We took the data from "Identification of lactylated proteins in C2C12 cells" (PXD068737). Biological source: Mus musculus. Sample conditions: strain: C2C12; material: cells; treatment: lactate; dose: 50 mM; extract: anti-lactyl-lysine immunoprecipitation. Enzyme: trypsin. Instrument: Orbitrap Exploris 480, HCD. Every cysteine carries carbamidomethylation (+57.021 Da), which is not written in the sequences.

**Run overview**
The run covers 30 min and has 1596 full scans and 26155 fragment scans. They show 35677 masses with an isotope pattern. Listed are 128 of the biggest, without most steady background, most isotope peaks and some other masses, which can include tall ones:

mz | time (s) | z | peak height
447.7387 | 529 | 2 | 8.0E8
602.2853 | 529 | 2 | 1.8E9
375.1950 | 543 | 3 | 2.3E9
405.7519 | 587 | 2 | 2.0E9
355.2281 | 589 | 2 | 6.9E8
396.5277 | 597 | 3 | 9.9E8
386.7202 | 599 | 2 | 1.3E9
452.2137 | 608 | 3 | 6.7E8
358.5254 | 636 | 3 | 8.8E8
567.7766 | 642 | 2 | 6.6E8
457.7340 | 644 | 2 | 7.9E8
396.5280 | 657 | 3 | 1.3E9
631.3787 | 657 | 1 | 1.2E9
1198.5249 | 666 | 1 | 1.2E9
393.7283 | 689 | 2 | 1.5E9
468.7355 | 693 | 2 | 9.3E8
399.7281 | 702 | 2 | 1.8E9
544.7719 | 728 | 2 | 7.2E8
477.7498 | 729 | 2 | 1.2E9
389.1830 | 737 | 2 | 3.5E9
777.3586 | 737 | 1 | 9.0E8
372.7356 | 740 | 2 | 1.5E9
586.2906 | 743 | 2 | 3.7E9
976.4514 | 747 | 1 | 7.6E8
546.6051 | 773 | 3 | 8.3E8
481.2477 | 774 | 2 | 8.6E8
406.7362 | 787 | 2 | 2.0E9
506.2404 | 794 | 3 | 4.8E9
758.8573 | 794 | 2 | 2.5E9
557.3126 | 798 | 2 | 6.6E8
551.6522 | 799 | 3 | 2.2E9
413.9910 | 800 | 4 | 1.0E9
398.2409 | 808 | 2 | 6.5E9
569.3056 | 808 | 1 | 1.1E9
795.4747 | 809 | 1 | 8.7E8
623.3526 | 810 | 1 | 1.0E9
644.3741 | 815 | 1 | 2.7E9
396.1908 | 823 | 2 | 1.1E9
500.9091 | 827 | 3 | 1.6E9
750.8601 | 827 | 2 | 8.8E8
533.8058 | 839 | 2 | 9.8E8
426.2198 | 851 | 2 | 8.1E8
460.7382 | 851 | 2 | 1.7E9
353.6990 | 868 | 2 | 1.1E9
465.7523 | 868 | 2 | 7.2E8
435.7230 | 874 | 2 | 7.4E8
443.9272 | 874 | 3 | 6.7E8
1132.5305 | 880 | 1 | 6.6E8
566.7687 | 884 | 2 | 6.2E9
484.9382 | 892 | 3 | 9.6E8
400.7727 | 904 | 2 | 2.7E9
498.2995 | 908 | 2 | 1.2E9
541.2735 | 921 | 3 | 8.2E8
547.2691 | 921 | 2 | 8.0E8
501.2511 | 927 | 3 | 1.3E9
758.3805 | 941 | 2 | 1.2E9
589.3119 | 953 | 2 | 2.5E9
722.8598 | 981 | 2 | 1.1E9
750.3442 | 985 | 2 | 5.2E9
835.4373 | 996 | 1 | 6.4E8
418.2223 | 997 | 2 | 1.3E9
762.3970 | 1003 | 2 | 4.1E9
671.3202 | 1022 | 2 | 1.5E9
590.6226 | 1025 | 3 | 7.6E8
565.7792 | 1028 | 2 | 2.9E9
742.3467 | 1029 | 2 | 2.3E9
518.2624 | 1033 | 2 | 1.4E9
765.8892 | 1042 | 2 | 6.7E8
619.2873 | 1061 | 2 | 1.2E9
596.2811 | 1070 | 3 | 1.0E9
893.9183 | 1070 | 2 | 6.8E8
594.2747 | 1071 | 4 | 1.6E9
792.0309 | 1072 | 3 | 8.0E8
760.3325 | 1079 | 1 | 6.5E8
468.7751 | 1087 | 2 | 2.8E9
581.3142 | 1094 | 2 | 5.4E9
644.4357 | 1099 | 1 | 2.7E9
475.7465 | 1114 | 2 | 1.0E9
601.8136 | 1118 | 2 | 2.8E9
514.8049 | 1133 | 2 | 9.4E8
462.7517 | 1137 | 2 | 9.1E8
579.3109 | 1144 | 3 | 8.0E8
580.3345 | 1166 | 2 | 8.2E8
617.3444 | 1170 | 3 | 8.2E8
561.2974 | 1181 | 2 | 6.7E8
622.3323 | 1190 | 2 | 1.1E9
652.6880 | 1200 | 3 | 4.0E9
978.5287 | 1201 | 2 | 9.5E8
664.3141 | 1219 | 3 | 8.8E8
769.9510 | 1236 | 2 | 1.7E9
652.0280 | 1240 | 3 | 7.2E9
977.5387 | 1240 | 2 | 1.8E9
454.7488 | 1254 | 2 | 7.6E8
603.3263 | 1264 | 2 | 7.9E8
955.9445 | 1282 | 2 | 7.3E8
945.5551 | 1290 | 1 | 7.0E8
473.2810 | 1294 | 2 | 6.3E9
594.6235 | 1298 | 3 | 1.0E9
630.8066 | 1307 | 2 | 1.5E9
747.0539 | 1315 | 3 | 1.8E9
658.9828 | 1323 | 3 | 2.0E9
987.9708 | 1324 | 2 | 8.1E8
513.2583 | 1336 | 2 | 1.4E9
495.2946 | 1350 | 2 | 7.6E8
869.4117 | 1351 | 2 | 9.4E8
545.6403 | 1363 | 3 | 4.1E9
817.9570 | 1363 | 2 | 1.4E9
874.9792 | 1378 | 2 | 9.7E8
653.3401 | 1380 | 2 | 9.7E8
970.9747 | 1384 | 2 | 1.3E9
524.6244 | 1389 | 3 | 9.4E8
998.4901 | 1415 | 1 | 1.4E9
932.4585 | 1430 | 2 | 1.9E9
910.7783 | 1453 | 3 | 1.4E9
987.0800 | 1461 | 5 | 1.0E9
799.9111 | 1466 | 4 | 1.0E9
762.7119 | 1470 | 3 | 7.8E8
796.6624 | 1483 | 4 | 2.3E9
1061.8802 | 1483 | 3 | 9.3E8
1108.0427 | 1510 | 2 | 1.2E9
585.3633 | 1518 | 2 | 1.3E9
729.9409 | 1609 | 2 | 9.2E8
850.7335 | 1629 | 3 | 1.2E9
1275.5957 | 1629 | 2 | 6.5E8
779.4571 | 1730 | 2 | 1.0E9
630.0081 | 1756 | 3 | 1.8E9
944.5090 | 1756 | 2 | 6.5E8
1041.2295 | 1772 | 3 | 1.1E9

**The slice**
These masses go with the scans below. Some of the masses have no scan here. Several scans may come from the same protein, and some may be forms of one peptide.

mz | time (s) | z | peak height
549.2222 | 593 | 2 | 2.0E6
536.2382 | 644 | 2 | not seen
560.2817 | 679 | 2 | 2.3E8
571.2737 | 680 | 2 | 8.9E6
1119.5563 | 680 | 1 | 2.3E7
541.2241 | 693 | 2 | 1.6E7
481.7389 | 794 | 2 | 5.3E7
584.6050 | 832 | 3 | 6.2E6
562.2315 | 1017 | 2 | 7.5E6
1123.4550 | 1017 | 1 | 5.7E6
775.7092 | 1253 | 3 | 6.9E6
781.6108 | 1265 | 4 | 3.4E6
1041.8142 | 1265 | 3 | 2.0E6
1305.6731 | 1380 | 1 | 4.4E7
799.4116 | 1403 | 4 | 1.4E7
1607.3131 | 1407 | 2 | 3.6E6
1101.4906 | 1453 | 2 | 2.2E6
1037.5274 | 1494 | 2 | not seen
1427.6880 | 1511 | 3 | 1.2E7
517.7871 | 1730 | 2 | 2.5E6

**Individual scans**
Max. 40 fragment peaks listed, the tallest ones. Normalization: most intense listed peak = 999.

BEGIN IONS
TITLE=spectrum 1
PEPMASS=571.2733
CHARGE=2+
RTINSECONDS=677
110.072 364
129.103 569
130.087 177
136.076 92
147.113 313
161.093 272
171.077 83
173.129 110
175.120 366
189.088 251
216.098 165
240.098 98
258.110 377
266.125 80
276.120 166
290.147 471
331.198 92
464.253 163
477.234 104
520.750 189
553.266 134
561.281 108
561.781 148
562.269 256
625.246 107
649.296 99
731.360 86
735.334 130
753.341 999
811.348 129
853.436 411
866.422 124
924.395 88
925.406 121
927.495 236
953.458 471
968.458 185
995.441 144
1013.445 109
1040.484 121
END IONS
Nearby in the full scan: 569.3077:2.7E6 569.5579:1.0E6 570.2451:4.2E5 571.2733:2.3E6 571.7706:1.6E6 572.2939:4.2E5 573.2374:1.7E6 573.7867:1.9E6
Best hit: TSSLPESSPSK + a sodium ion in place of a proton (+21.982 Da) (site open) (0.90)
From: LIM domain and actin-binding protein 1 (Lima1, Q9ERG0)
Peak identities: 147.113 y(1) | 331.198 y(3) | 753.341 y(7) | 866.422 y(8) | 953.458 y(9) | 477.234 y(9)++ | 1040.484 y(10) | 520.750 y(10)++ | 189.088 b(2) | 276.120 b(3) | 811.348 b(8) | 995.441 b(10) | 129.103 y(1)-H2O | 130.087 y(1)-NH3 | 735.334 y(7)-H2O | 171.077 b(2)-H2O | 258.110 b(3)-H2O | 161.093 a(2) | 562.269 prec-H2O++

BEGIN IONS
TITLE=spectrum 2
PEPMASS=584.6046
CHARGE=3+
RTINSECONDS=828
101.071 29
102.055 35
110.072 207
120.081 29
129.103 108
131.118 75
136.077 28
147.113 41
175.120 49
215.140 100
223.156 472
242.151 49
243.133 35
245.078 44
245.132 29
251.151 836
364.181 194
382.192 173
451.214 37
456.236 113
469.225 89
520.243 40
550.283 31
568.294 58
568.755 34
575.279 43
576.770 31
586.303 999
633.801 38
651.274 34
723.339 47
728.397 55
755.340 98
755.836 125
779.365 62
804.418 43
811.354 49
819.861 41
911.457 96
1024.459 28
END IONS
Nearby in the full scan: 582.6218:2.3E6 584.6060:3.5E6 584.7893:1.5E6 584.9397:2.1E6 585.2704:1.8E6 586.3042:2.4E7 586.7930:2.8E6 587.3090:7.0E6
Best hit: LQDEIQ[+0.9840]NMKEEM[+15.9949]AR (0.65); alternatively LQ[+0.9840]DEIQNMKEEM[+15.9949]AR (0.10); alternatively LQDEIQN[+0.9840]MKEEM[+15.9949]AR (0.05)
The fragments leave the site open.
From: Vimentin (Vim, P20152), if the peptide is right
Peak identities under the best match: 175.120 y(1) | 651.274 y(5) | 779.365 y(6) | 1024.459 y(8) | 633.801 y(10)++ | 755.836 y(12)++ | 819.861 y(13)++ | 242.151 b(2) | 811.354 y(13)-NH3++ | 101.071 immonium Q | 102.055 immonium E

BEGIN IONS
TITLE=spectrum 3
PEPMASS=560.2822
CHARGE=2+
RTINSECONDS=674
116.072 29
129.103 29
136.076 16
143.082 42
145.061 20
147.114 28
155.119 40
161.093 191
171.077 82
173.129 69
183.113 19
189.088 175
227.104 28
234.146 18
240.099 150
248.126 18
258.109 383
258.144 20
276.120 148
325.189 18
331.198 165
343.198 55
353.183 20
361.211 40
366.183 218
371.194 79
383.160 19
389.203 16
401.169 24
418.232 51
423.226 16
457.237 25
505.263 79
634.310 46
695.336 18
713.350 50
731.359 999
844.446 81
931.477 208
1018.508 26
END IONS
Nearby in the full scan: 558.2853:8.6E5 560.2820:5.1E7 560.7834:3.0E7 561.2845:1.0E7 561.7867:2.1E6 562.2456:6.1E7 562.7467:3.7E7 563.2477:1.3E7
Compared with scan 1, this peptide measures about 21.98 Da lighter. Recurring here: scan 1's b(2), b(3), y(1) and y(3). Moved by the same mass: scan 1's y(7) to 731.359, y(8) to 844.446, y(9) to 931.477, y(10) to 1018.508.
Best hit: TSSLPESSPSK (0.99)
From: LIM domain and actin-binding protein 1 (Lima1, Q9ERG0)
Peak identities: 147.114 y(1) | 234.146 y(2) | 331.198 y(3) | 418.232 y(4) | 505.263 y(5) | 634.310 y(6) | 731.359 y(7) | 366.183 y(7)++ | 844.446 y(8) | 931.477 y(9) | 1018.508 y(10) | 189.088 b(2) | 276.120 b(3) | 389.203 b(4) | 129.103 y(1)-H2O | 713.350 y(7)-H2O | 457.237 y(9)-H2O++ | 171.077 b(2)-H2O | 258.109 b(3)-H2O | 371.194 b(4)-H2O | 161.093 a(2) | 248.126 a(3) | 361.211 a(4) | 227.104 PE internal | 401.169 PESS internal

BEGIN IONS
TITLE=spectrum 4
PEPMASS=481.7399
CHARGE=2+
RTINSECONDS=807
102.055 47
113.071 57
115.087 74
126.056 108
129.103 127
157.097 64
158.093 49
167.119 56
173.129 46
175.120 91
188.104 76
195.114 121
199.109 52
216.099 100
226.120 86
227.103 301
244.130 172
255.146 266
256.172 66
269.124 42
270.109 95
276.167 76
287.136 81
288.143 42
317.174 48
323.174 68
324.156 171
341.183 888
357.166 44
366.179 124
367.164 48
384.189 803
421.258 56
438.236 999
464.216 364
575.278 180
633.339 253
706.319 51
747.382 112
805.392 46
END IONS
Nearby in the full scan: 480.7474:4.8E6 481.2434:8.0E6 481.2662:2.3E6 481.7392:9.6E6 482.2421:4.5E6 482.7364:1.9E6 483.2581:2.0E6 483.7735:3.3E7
Best hit: NGASDPFVR (0.55)
From: Ras GTPase-activating protein 4 (Rasa4, Q6PFQ7), if the peptide is right
Peak identities: 175.120 y(1) | 421.258 y(3) | 633.339 y(5) | 317.174 y(5)++ | 158.093 y(1)-NH3

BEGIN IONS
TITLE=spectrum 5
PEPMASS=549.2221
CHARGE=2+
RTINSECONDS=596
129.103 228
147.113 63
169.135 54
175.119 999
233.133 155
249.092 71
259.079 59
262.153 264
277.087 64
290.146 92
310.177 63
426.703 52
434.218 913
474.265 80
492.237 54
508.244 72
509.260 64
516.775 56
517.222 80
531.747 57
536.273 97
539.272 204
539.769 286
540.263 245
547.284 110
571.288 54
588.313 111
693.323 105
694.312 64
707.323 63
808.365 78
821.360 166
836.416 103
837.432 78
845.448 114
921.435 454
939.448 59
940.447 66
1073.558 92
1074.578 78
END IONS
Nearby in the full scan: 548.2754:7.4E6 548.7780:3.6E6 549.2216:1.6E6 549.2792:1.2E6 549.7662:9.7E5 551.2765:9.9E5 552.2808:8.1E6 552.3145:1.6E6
Best hit: M[+15.9949]ENCLGDSR (0.99)
From: LIM domain and actin-binding protein 1 (Lima1, Q9ERG0)
Peak identities: 175.119 y(1) | 262.153 y(2) | 547.284 y(5) | 707.323 y(6) | 821.360 y(7) | 277.087 b(2) | 259.079 b(2)-H2O | 249.092 a(2) | 517.222 prec-CH4SO++

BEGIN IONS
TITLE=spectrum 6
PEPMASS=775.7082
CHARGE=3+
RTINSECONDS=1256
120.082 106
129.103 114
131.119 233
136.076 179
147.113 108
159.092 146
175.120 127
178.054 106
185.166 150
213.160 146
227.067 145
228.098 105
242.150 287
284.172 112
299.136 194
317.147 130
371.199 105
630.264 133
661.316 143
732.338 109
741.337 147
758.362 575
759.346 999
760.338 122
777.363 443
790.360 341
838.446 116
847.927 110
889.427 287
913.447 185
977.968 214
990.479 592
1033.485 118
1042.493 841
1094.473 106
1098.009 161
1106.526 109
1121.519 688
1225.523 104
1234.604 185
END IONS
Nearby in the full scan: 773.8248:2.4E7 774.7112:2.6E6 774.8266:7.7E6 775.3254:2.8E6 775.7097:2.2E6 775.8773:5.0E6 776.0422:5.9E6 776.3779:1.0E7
Best hit: LQEEMLQ[+0.9840]REEAESTLQSFR (0.80)
From: Vimentin (Vim, P20152), if the peptide is right
Peak identities: 175.120 y(1) | 838.446 y(7) | 847.927 y(14)++ | 913.447 y(15)++ | 977.968 y(16)++ | 1042.493 y(17)++ | 1106.526 y(18)++ | 242.150 b(2) | 371.199 b(3) | 1033.485 y(17)-H2O++ | 1098.009 y(18)-NH3++ | 120.082 immonium F

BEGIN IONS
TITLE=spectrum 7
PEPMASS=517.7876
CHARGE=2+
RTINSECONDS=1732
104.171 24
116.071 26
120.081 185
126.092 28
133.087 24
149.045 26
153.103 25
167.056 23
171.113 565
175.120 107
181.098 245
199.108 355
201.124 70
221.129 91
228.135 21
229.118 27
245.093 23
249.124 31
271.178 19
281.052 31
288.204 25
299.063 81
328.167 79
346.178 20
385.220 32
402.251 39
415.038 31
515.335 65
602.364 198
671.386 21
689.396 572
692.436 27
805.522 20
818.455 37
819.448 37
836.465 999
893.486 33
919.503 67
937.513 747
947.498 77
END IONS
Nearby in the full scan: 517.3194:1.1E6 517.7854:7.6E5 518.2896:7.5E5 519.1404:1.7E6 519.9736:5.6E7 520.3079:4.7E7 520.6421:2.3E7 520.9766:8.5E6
Best hit: PTFSSLNLR (0.99)
From: Vimentin (Vim, P20152)
Peak identities: 175.120 y(1) | 288.204 y(2) | 402.251 y(3) | 515.335 y(4) | 602.364 y(5) | 689.396 y(6) | 836.465 y(7) | 937.513 y(8) | 199.108 b(2) | 346.178 b(3) | 271.178 y(2)-NH3 | 385.220 y(3)-NH3 | 671.386 y(6)-H2O | 818.455 y(7)-H2O | 919.503 y(8)-H2O | 181.098 b(2)-H2O | 328.167 b(3)-H2O | 171.113 a(2) | 201.124 SL internal | 221.129 TF-CO internal | 228.135 LN internal | 249.124 TF internal | 120.081 immonium F

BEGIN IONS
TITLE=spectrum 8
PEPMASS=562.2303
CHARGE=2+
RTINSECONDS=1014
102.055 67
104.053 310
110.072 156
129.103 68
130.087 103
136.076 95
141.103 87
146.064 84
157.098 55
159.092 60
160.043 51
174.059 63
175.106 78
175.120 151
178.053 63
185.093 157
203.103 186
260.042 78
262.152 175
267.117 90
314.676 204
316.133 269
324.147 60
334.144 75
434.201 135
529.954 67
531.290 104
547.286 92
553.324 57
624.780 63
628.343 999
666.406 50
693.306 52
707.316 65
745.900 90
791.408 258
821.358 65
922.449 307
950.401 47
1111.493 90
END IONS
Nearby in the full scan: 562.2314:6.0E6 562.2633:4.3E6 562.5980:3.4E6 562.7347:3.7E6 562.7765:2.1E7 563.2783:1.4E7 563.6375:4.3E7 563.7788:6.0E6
Against scan 5, this peptide measures about 26.02 Da heavier. The peaks in common include scan 5's y(1), y(2), y(5), y(6) and y(7).
Best hit: [+42.0106]-MENCLGDSR (0.99)
From: LIM domain and actin-binding protein 1 (Lima1, Q9ERG0)
Peak identities: 175.120 y(1) | 262.152 y(2) | 434.201 y(4) | 547.286 y(5) | 707.316 y(6) | 821.358 y(7) | 950.401 y(8) | 174.059 b(1) | 146.064 a(1) | 102.055 immonium E | 104.053 immonium M

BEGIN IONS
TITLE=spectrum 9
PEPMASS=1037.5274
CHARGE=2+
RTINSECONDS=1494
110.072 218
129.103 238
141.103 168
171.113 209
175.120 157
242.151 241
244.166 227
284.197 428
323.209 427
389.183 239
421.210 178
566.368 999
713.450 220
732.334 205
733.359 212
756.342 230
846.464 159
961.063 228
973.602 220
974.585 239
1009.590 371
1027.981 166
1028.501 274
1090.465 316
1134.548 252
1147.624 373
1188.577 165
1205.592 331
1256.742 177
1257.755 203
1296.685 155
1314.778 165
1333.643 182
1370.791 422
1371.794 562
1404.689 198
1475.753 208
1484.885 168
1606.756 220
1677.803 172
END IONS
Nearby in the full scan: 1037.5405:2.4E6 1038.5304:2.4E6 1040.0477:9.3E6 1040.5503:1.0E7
Best hit: AVLLASDAQACTLEEVVER (0.99)
From: Inverted formin-2 (Inf2, Q0GNC1)
Peak identities: 175.120 y(1) | 1134.548 y(9) | 1205.592 y(10) | 1333.643 y(11) | 1404.689 y(12) | 1606.756 y(14) | 1677.803 y(15) | 171.113 b(2) | 284.197 b(3) | 1188.577 y(10)-NH3 | 1296.685 b(13)-H2O

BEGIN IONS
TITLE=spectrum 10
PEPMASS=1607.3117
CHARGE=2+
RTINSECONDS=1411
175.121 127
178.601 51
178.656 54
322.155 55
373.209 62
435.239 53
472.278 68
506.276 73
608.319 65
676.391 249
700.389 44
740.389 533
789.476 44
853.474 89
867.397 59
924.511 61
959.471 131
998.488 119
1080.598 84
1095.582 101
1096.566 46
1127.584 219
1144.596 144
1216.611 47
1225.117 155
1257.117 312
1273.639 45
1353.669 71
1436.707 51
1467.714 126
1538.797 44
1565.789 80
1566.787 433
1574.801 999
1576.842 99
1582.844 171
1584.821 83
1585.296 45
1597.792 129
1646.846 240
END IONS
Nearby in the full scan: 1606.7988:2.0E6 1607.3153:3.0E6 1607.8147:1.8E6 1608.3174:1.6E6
Best hit: TTGIVLDSGDGVTHNVPIYEGYALPHAIM[+15.9949]R as its M+1 isotope (0.99)
From: Actin, alpha cardiac muscle 1 (Actc1, P68033) (or a close relative)
Peak identities: 175.121 y(1) | 322.155 y(2) | 435.239 y(3) | 506.276 y(4) | 740.389 y(6) | 853.474 y(7) | 924.511 y(8) | 1144.596 y(10) | 1273.639 y(11) | 1436.707 y(12) | 1646.846 y(14) | 1127.584 y(20)++ | 1257.117 y(23)++ | 373.209 b(4) | 472.278 b(5) | 700.389 b(7) | 959.471 b(10) | 1216.611 b(13) | 1353.669 b(14) | 1467.714 b(15) | 1566.787 b(16) | 676.391 y(6)-CH4SO | 789.476 y(7)-CH4SO | 1080.598 y(10)-CH4SO | 1582.844 y(14)-CH4SO | 1095.582 y(20)-CH4SO++ | 1225.117 y(23)-CH4SO++ | 998.488 b(11)-H2O | 1597.792 prec-H2O++

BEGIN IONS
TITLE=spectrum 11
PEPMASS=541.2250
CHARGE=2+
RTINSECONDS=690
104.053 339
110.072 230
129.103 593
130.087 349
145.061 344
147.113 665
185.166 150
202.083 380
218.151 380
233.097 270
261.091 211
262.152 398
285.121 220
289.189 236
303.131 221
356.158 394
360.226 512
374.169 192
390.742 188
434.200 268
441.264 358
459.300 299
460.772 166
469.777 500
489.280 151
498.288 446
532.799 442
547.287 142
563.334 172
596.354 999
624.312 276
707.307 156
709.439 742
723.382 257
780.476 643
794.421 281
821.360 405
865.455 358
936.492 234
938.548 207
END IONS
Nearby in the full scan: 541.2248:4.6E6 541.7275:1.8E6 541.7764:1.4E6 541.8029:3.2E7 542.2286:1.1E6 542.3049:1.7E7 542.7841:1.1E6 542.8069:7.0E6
Against scan 5, this peptide measures about 15.99 Da lighter. Recurring here: scan 5's y(2), y(5) and y(7). Moved by the same mass: that scan's b(2) to 261.091.
Best hit: MENCLGDSR (0.99)
From: LIM domain and actin-binding protein 1 (Lima1, Q9ERG0)
Peak identities: 262.152 y(2) | 434.200 y(4) | 547.287 y(5) | 821.360 y(7) | 261.091 b(2) | 233.097 a(2) | 104.053 immonium M
Probably co-isolated: SGGTALHVAAAK (2+), giving 145.061 b(2) | 147.113 y(1) | 202.083 b(3) | 218.151 y(2) | 289.189 y(3) | 303.131 b(4) | 360.226 y(4) | 374.169 b(5) | 596.354 y(6) | 624.312 b(7) | 709.439 y(7) | 723.382 b(8) | 780.476 y(8) | 794.421 b(9) | 865.455 b(10) | 936.492 b(11) | 938.548 y(10)

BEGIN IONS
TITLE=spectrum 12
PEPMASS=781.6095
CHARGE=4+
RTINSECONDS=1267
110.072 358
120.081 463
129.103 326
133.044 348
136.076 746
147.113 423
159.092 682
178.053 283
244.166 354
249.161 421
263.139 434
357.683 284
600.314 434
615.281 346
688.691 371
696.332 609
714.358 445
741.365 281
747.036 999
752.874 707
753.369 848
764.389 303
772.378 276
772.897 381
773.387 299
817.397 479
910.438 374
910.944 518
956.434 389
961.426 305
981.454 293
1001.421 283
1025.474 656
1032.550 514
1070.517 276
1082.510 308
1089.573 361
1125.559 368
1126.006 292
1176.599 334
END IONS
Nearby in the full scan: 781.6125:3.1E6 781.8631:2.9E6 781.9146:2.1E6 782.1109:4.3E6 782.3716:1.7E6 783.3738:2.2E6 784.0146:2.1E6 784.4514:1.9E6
Best hit: RLSENNCSLDDWEIGAGHLSSSAFNSEK (0.90)
From: LIM domain and actin-binding protein 1 (Lima1, Q9ERG0)
Peak identities: 147.113 y(1) | 956.434 y(9) | 696.332 y(14)++ | 752.874 y(15)++ | 817.397 y(16)++ | 910.438 y(17)++ | 1025.474 y(19)++ | 600.314 b(5) | 714.358 b(6) | 357.683 b(6)++ | 961.426 b(8) | 129.103 y(1)-H2O | 110.072 immonium H | 120.081 immonium F | 133.044 immonium C(cam) | 159.092 immonium W | 753.369 y(15)++ iso1 | 910.944 y(17)++ iso1

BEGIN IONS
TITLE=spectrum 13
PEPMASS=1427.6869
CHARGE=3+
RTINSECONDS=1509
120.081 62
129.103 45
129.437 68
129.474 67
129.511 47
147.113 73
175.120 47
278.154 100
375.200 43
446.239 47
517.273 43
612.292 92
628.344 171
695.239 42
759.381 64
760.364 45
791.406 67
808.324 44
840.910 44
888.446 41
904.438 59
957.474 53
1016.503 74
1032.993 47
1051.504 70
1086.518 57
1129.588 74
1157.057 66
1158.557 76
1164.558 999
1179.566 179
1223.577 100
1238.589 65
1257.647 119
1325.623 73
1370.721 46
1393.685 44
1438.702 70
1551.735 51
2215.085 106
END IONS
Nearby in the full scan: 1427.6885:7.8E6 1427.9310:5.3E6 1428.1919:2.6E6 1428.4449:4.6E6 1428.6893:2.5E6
Best hit: FRCPETLFQPSFIGMESAGIHETTYNSIM[+15.9949]KCDIDIR as its M+1 isotope (0.30); alternatively FRCPETLFQPSFIGM[+15.9949]ESAGIHETTYNSIMKCDIDIR as its M+1 isotope (0.20); alternatively FRCPETLFQPSFIGMESAGIHETTYN[+0.9840]SIM[+15.9949]KCDIDIR (0.05)
From: Actin, alpha cardiac muscle 1 (Actc1, P68033) (or a close relative), if the peptide is right
Peak identities under the best match: 175.120 y(1) | 904.438 b(7) | 1051.504 b(8) | 1179.566 b(9) | 840.910 b(14)++ | 120.081 immonium F

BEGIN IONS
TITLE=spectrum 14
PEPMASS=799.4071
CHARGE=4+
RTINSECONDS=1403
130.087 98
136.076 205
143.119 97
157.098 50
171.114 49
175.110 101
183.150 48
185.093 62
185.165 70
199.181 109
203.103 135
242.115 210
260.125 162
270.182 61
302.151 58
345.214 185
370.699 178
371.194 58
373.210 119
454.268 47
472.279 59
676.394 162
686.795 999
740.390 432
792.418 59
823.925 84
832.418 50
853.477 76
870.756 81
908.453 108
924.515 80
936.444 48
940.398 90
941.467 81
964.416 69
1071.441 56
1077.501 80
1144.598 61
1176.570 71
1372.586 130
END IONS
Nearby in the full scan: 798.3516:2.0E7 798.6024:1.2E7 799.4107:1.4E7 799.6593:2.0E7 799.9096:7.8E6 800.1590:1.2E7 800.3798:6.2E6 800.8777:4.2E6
Best hit: TTGIVLD[-18.0106]SGDGVTHNVPIYEGYALPHAIM[+15.9949]R (0.15); alternatively TTGIVLDSGD[-18.0106]GVTHNVPIYEGYALPHAIM[+15.9949]R (0.15); alternatively TTGIVLDS[-18.0106]GDGVTHNVPIYEGYALPHAIM[+15.9949]R (0.05); alternatively TTGIVLDSGDGVT[-18.0106]HNVPIYEGYALPHAIM[+15.9949]R (0.05)
The fragments leave the site open.
From: Actin, alpha cardiac muscle 1 (Actc1, P68033) (or a close relative), if the peptide is right
Peak identities under the best match: 740.390 y(6) | 370.699 y(6)++ | 853.477 y(7) | 924.515 y(8) | 1144.598 y(10) | 823.925 y(14)++ | 870.756 y(24)+++ | 908.453 y(25)+++ | 203.103 b(2) | 260.125 b(3) | 373.210 b(4) | 472.279 b(5) | 941.467 b(10) | 676.394 y(6)-CH4SO | 1176.570 y(21)-NH3++ | 185.093 b(2)-H2O | 242.115 b(3)-H2O | 454.268 b(5)-H2O | 175.110 a(2) | 345.214 a(4) | 143.119 GI-CO internal | 157.098 GV internal | 171.114 GI internal | 270.182 GIV internal | 136.076 immonium Y

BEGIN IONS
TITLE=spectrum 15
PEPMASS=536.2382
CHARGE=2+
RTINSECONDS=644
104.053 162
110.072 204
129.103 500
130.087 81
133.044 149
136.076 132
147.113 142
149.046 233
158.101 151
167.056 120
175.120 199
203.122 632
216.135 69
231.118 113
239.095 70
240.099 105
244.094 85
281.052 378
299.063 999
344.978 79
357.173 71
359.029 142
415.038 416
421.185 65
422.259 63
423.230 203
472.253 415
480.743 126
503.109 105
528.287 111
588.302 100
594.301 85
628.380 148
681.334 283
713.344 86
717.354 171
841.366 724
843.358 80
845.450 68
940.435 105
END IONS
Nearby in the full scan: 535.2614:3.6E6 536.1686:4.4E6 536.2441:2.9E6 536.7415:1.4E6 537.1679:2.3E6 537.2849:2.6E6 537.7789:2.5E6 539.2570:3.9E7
Best hit: MVCSQQYR (0.90)
From: Inverted formin-2 (Inf2, Q0GNC1)
Peak identities: 175.120 y(1) | 594.301 y(4) | 681.334 y(5) | 841.366 y(6) | 421.185 y(6)++ | 940.435 y(7) | 231.118 b(2) | 203.122 a(2) | 104.053 immonium M | 133.044 immonium C(cam) | 136.076 immonium Y

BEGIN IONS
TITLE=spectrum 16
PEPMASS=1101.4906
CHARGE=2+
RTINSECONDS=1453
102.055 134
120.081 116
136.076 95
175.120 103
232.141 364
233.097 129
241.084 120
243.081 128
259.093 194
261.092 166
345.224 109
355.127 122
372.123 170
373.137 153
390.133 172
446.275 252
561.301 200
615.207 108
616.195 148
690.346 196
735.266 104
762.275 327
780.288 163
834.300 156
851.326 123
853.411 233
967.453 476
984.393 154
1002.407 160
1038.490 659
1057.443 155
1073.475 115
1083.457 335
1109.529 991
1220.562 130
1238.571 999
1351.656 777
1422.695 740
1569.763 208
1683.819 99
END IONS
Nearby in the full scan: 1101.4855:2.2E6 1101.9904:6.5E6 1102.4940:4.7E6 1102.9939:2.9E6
Best hit: EMEENFALEAANYEDTIGR (0.99)
From: Vimentin (Vim, P20152) (or a close relative)
Peak identities: 175.120 y(1) | 232.141 y(2) | 345.224 y(3) | 446.275 y(4) | 561.301 y(5) | 690.346 y(6) | 853.411 y(7) | 967.453 y(8) | 1038.490 y(9) | 1109.529 y(10) | 1238.571 y(11) | 1351.656 y(12) | 1422.695 y(13) | 1569.763 y(14) | 1683.819 y(15) | 261.092 b(2) | 390.133 b(3) | 780.288 b(6) | 851.326 b(7) | 1220.562 y(11)-H2O | 243.081 b(2)-H2O | 372.123 b(3)-H2O | 615.207 b(5)-H2O | 616.195 b(5)-NH3 | 762.275 b(6)-H2O | 834.300 b(7)-NH3 | 102.055 a(1) | 233.097 a(2) | 241.084 EE-H2O internal | 259.093 EE internal | 355.127 EEN-H2O internal | 373.137 EEN internal | 120.081 immonium F | 136.076 immonium Y

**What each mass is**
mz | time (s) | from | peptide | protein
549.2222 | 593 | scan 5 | M[+15.9949]ENCLGDSR | Lima1
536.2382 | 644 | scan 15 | MVCSQQYR | Inf2
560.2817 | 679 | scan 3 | TSSLPESSPSK | Lima1
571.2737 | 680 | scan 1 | TSSLPESSPSK and a sodium ion in place of a proton (+21.982 Da), position not fixed by the fragments | Lima1
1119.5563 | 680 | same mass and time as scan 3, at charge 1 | TSSLPESSPSK | Lima1
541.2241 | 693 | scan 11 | MENCLGDSR | Lima1
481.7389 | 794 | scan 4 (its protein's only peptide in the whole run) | NGASDPFVR (uncertain) | Rasa4, if the peptide is right (rests on one peptide)
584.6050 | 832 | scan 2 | LQDEIQ[+0.9840]NMKEEM[+15.9949]AR (uncertain) | Vim, if the peptide is right
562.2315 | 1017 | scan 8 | [+42.0106]-MENCLGDSR | Lima1
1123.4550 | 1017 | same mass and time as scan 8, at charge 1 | [+42.0106]-MENCLGDSR | Lima1
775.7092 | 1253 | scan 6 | LQEEMLQ[+0.9840]REEAESTLQSFR (uncertain) | Vim, if the peptide is right
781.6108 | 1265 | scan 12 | RLSENNCSLDDWEIGAGHLSSSAFNSEK | Lima1
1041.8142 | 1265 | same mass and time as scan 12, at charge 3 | RLSENNCSLDDWEIGAGHLSSSAFNSEK | Lima1
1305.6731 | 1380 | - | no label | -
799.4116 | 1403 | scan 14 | TTGIVLD[-18.0106]SGDGVTHNVPIYEGYALPHAIM[+15.9949]R (only a guess) | Actc1 (or a close relative), if the peptide is right
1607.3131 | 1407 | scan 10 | TTGIVLDSGDGVTHNVPIYEGYALPHAIM[+15.9949]R as its M+1 isotope | Actc1 (or a close relative)
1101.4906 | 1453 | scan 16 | EMEENFALEAANYEDTIGR | Vim (or a close relative)
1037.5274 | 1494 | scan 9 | AVLLASDAQACTLEEVVER | Inf2
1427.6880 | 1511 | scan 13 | FRCPETLFQPSFIGMESAGIHETTYNSIM[+15.9949]KCDIDIR as its M+1 isotope (only a guess) | Actc1 (or a close relative), if the peptide is right
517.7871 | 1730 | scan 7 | PTFSSLNLR | Vim

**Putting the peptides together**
- Scans 1, 3, 5, 8, 11 and 12: 3 peptides of LIM domain and actin-binding protein 1 (Lima1, Q9ERG0). These scans cover residues 161-169, 223-250 and 365-375 of its 753 residues.
- Scans 7 and 16: 2 peptides of Vimentin (Vim, P20152). These scans cover residues 346-364 and 416-424 of its 466 residues. 1 of the peptides could also come from a close relative. Scans 2 and 6 may belong here too.
- Scans 9 and 15: 2 peptides of Inverted formin-2 (Inf2, Q0GNC1). These scans cover residues 170-177 and 322-340 of its 1273 residues.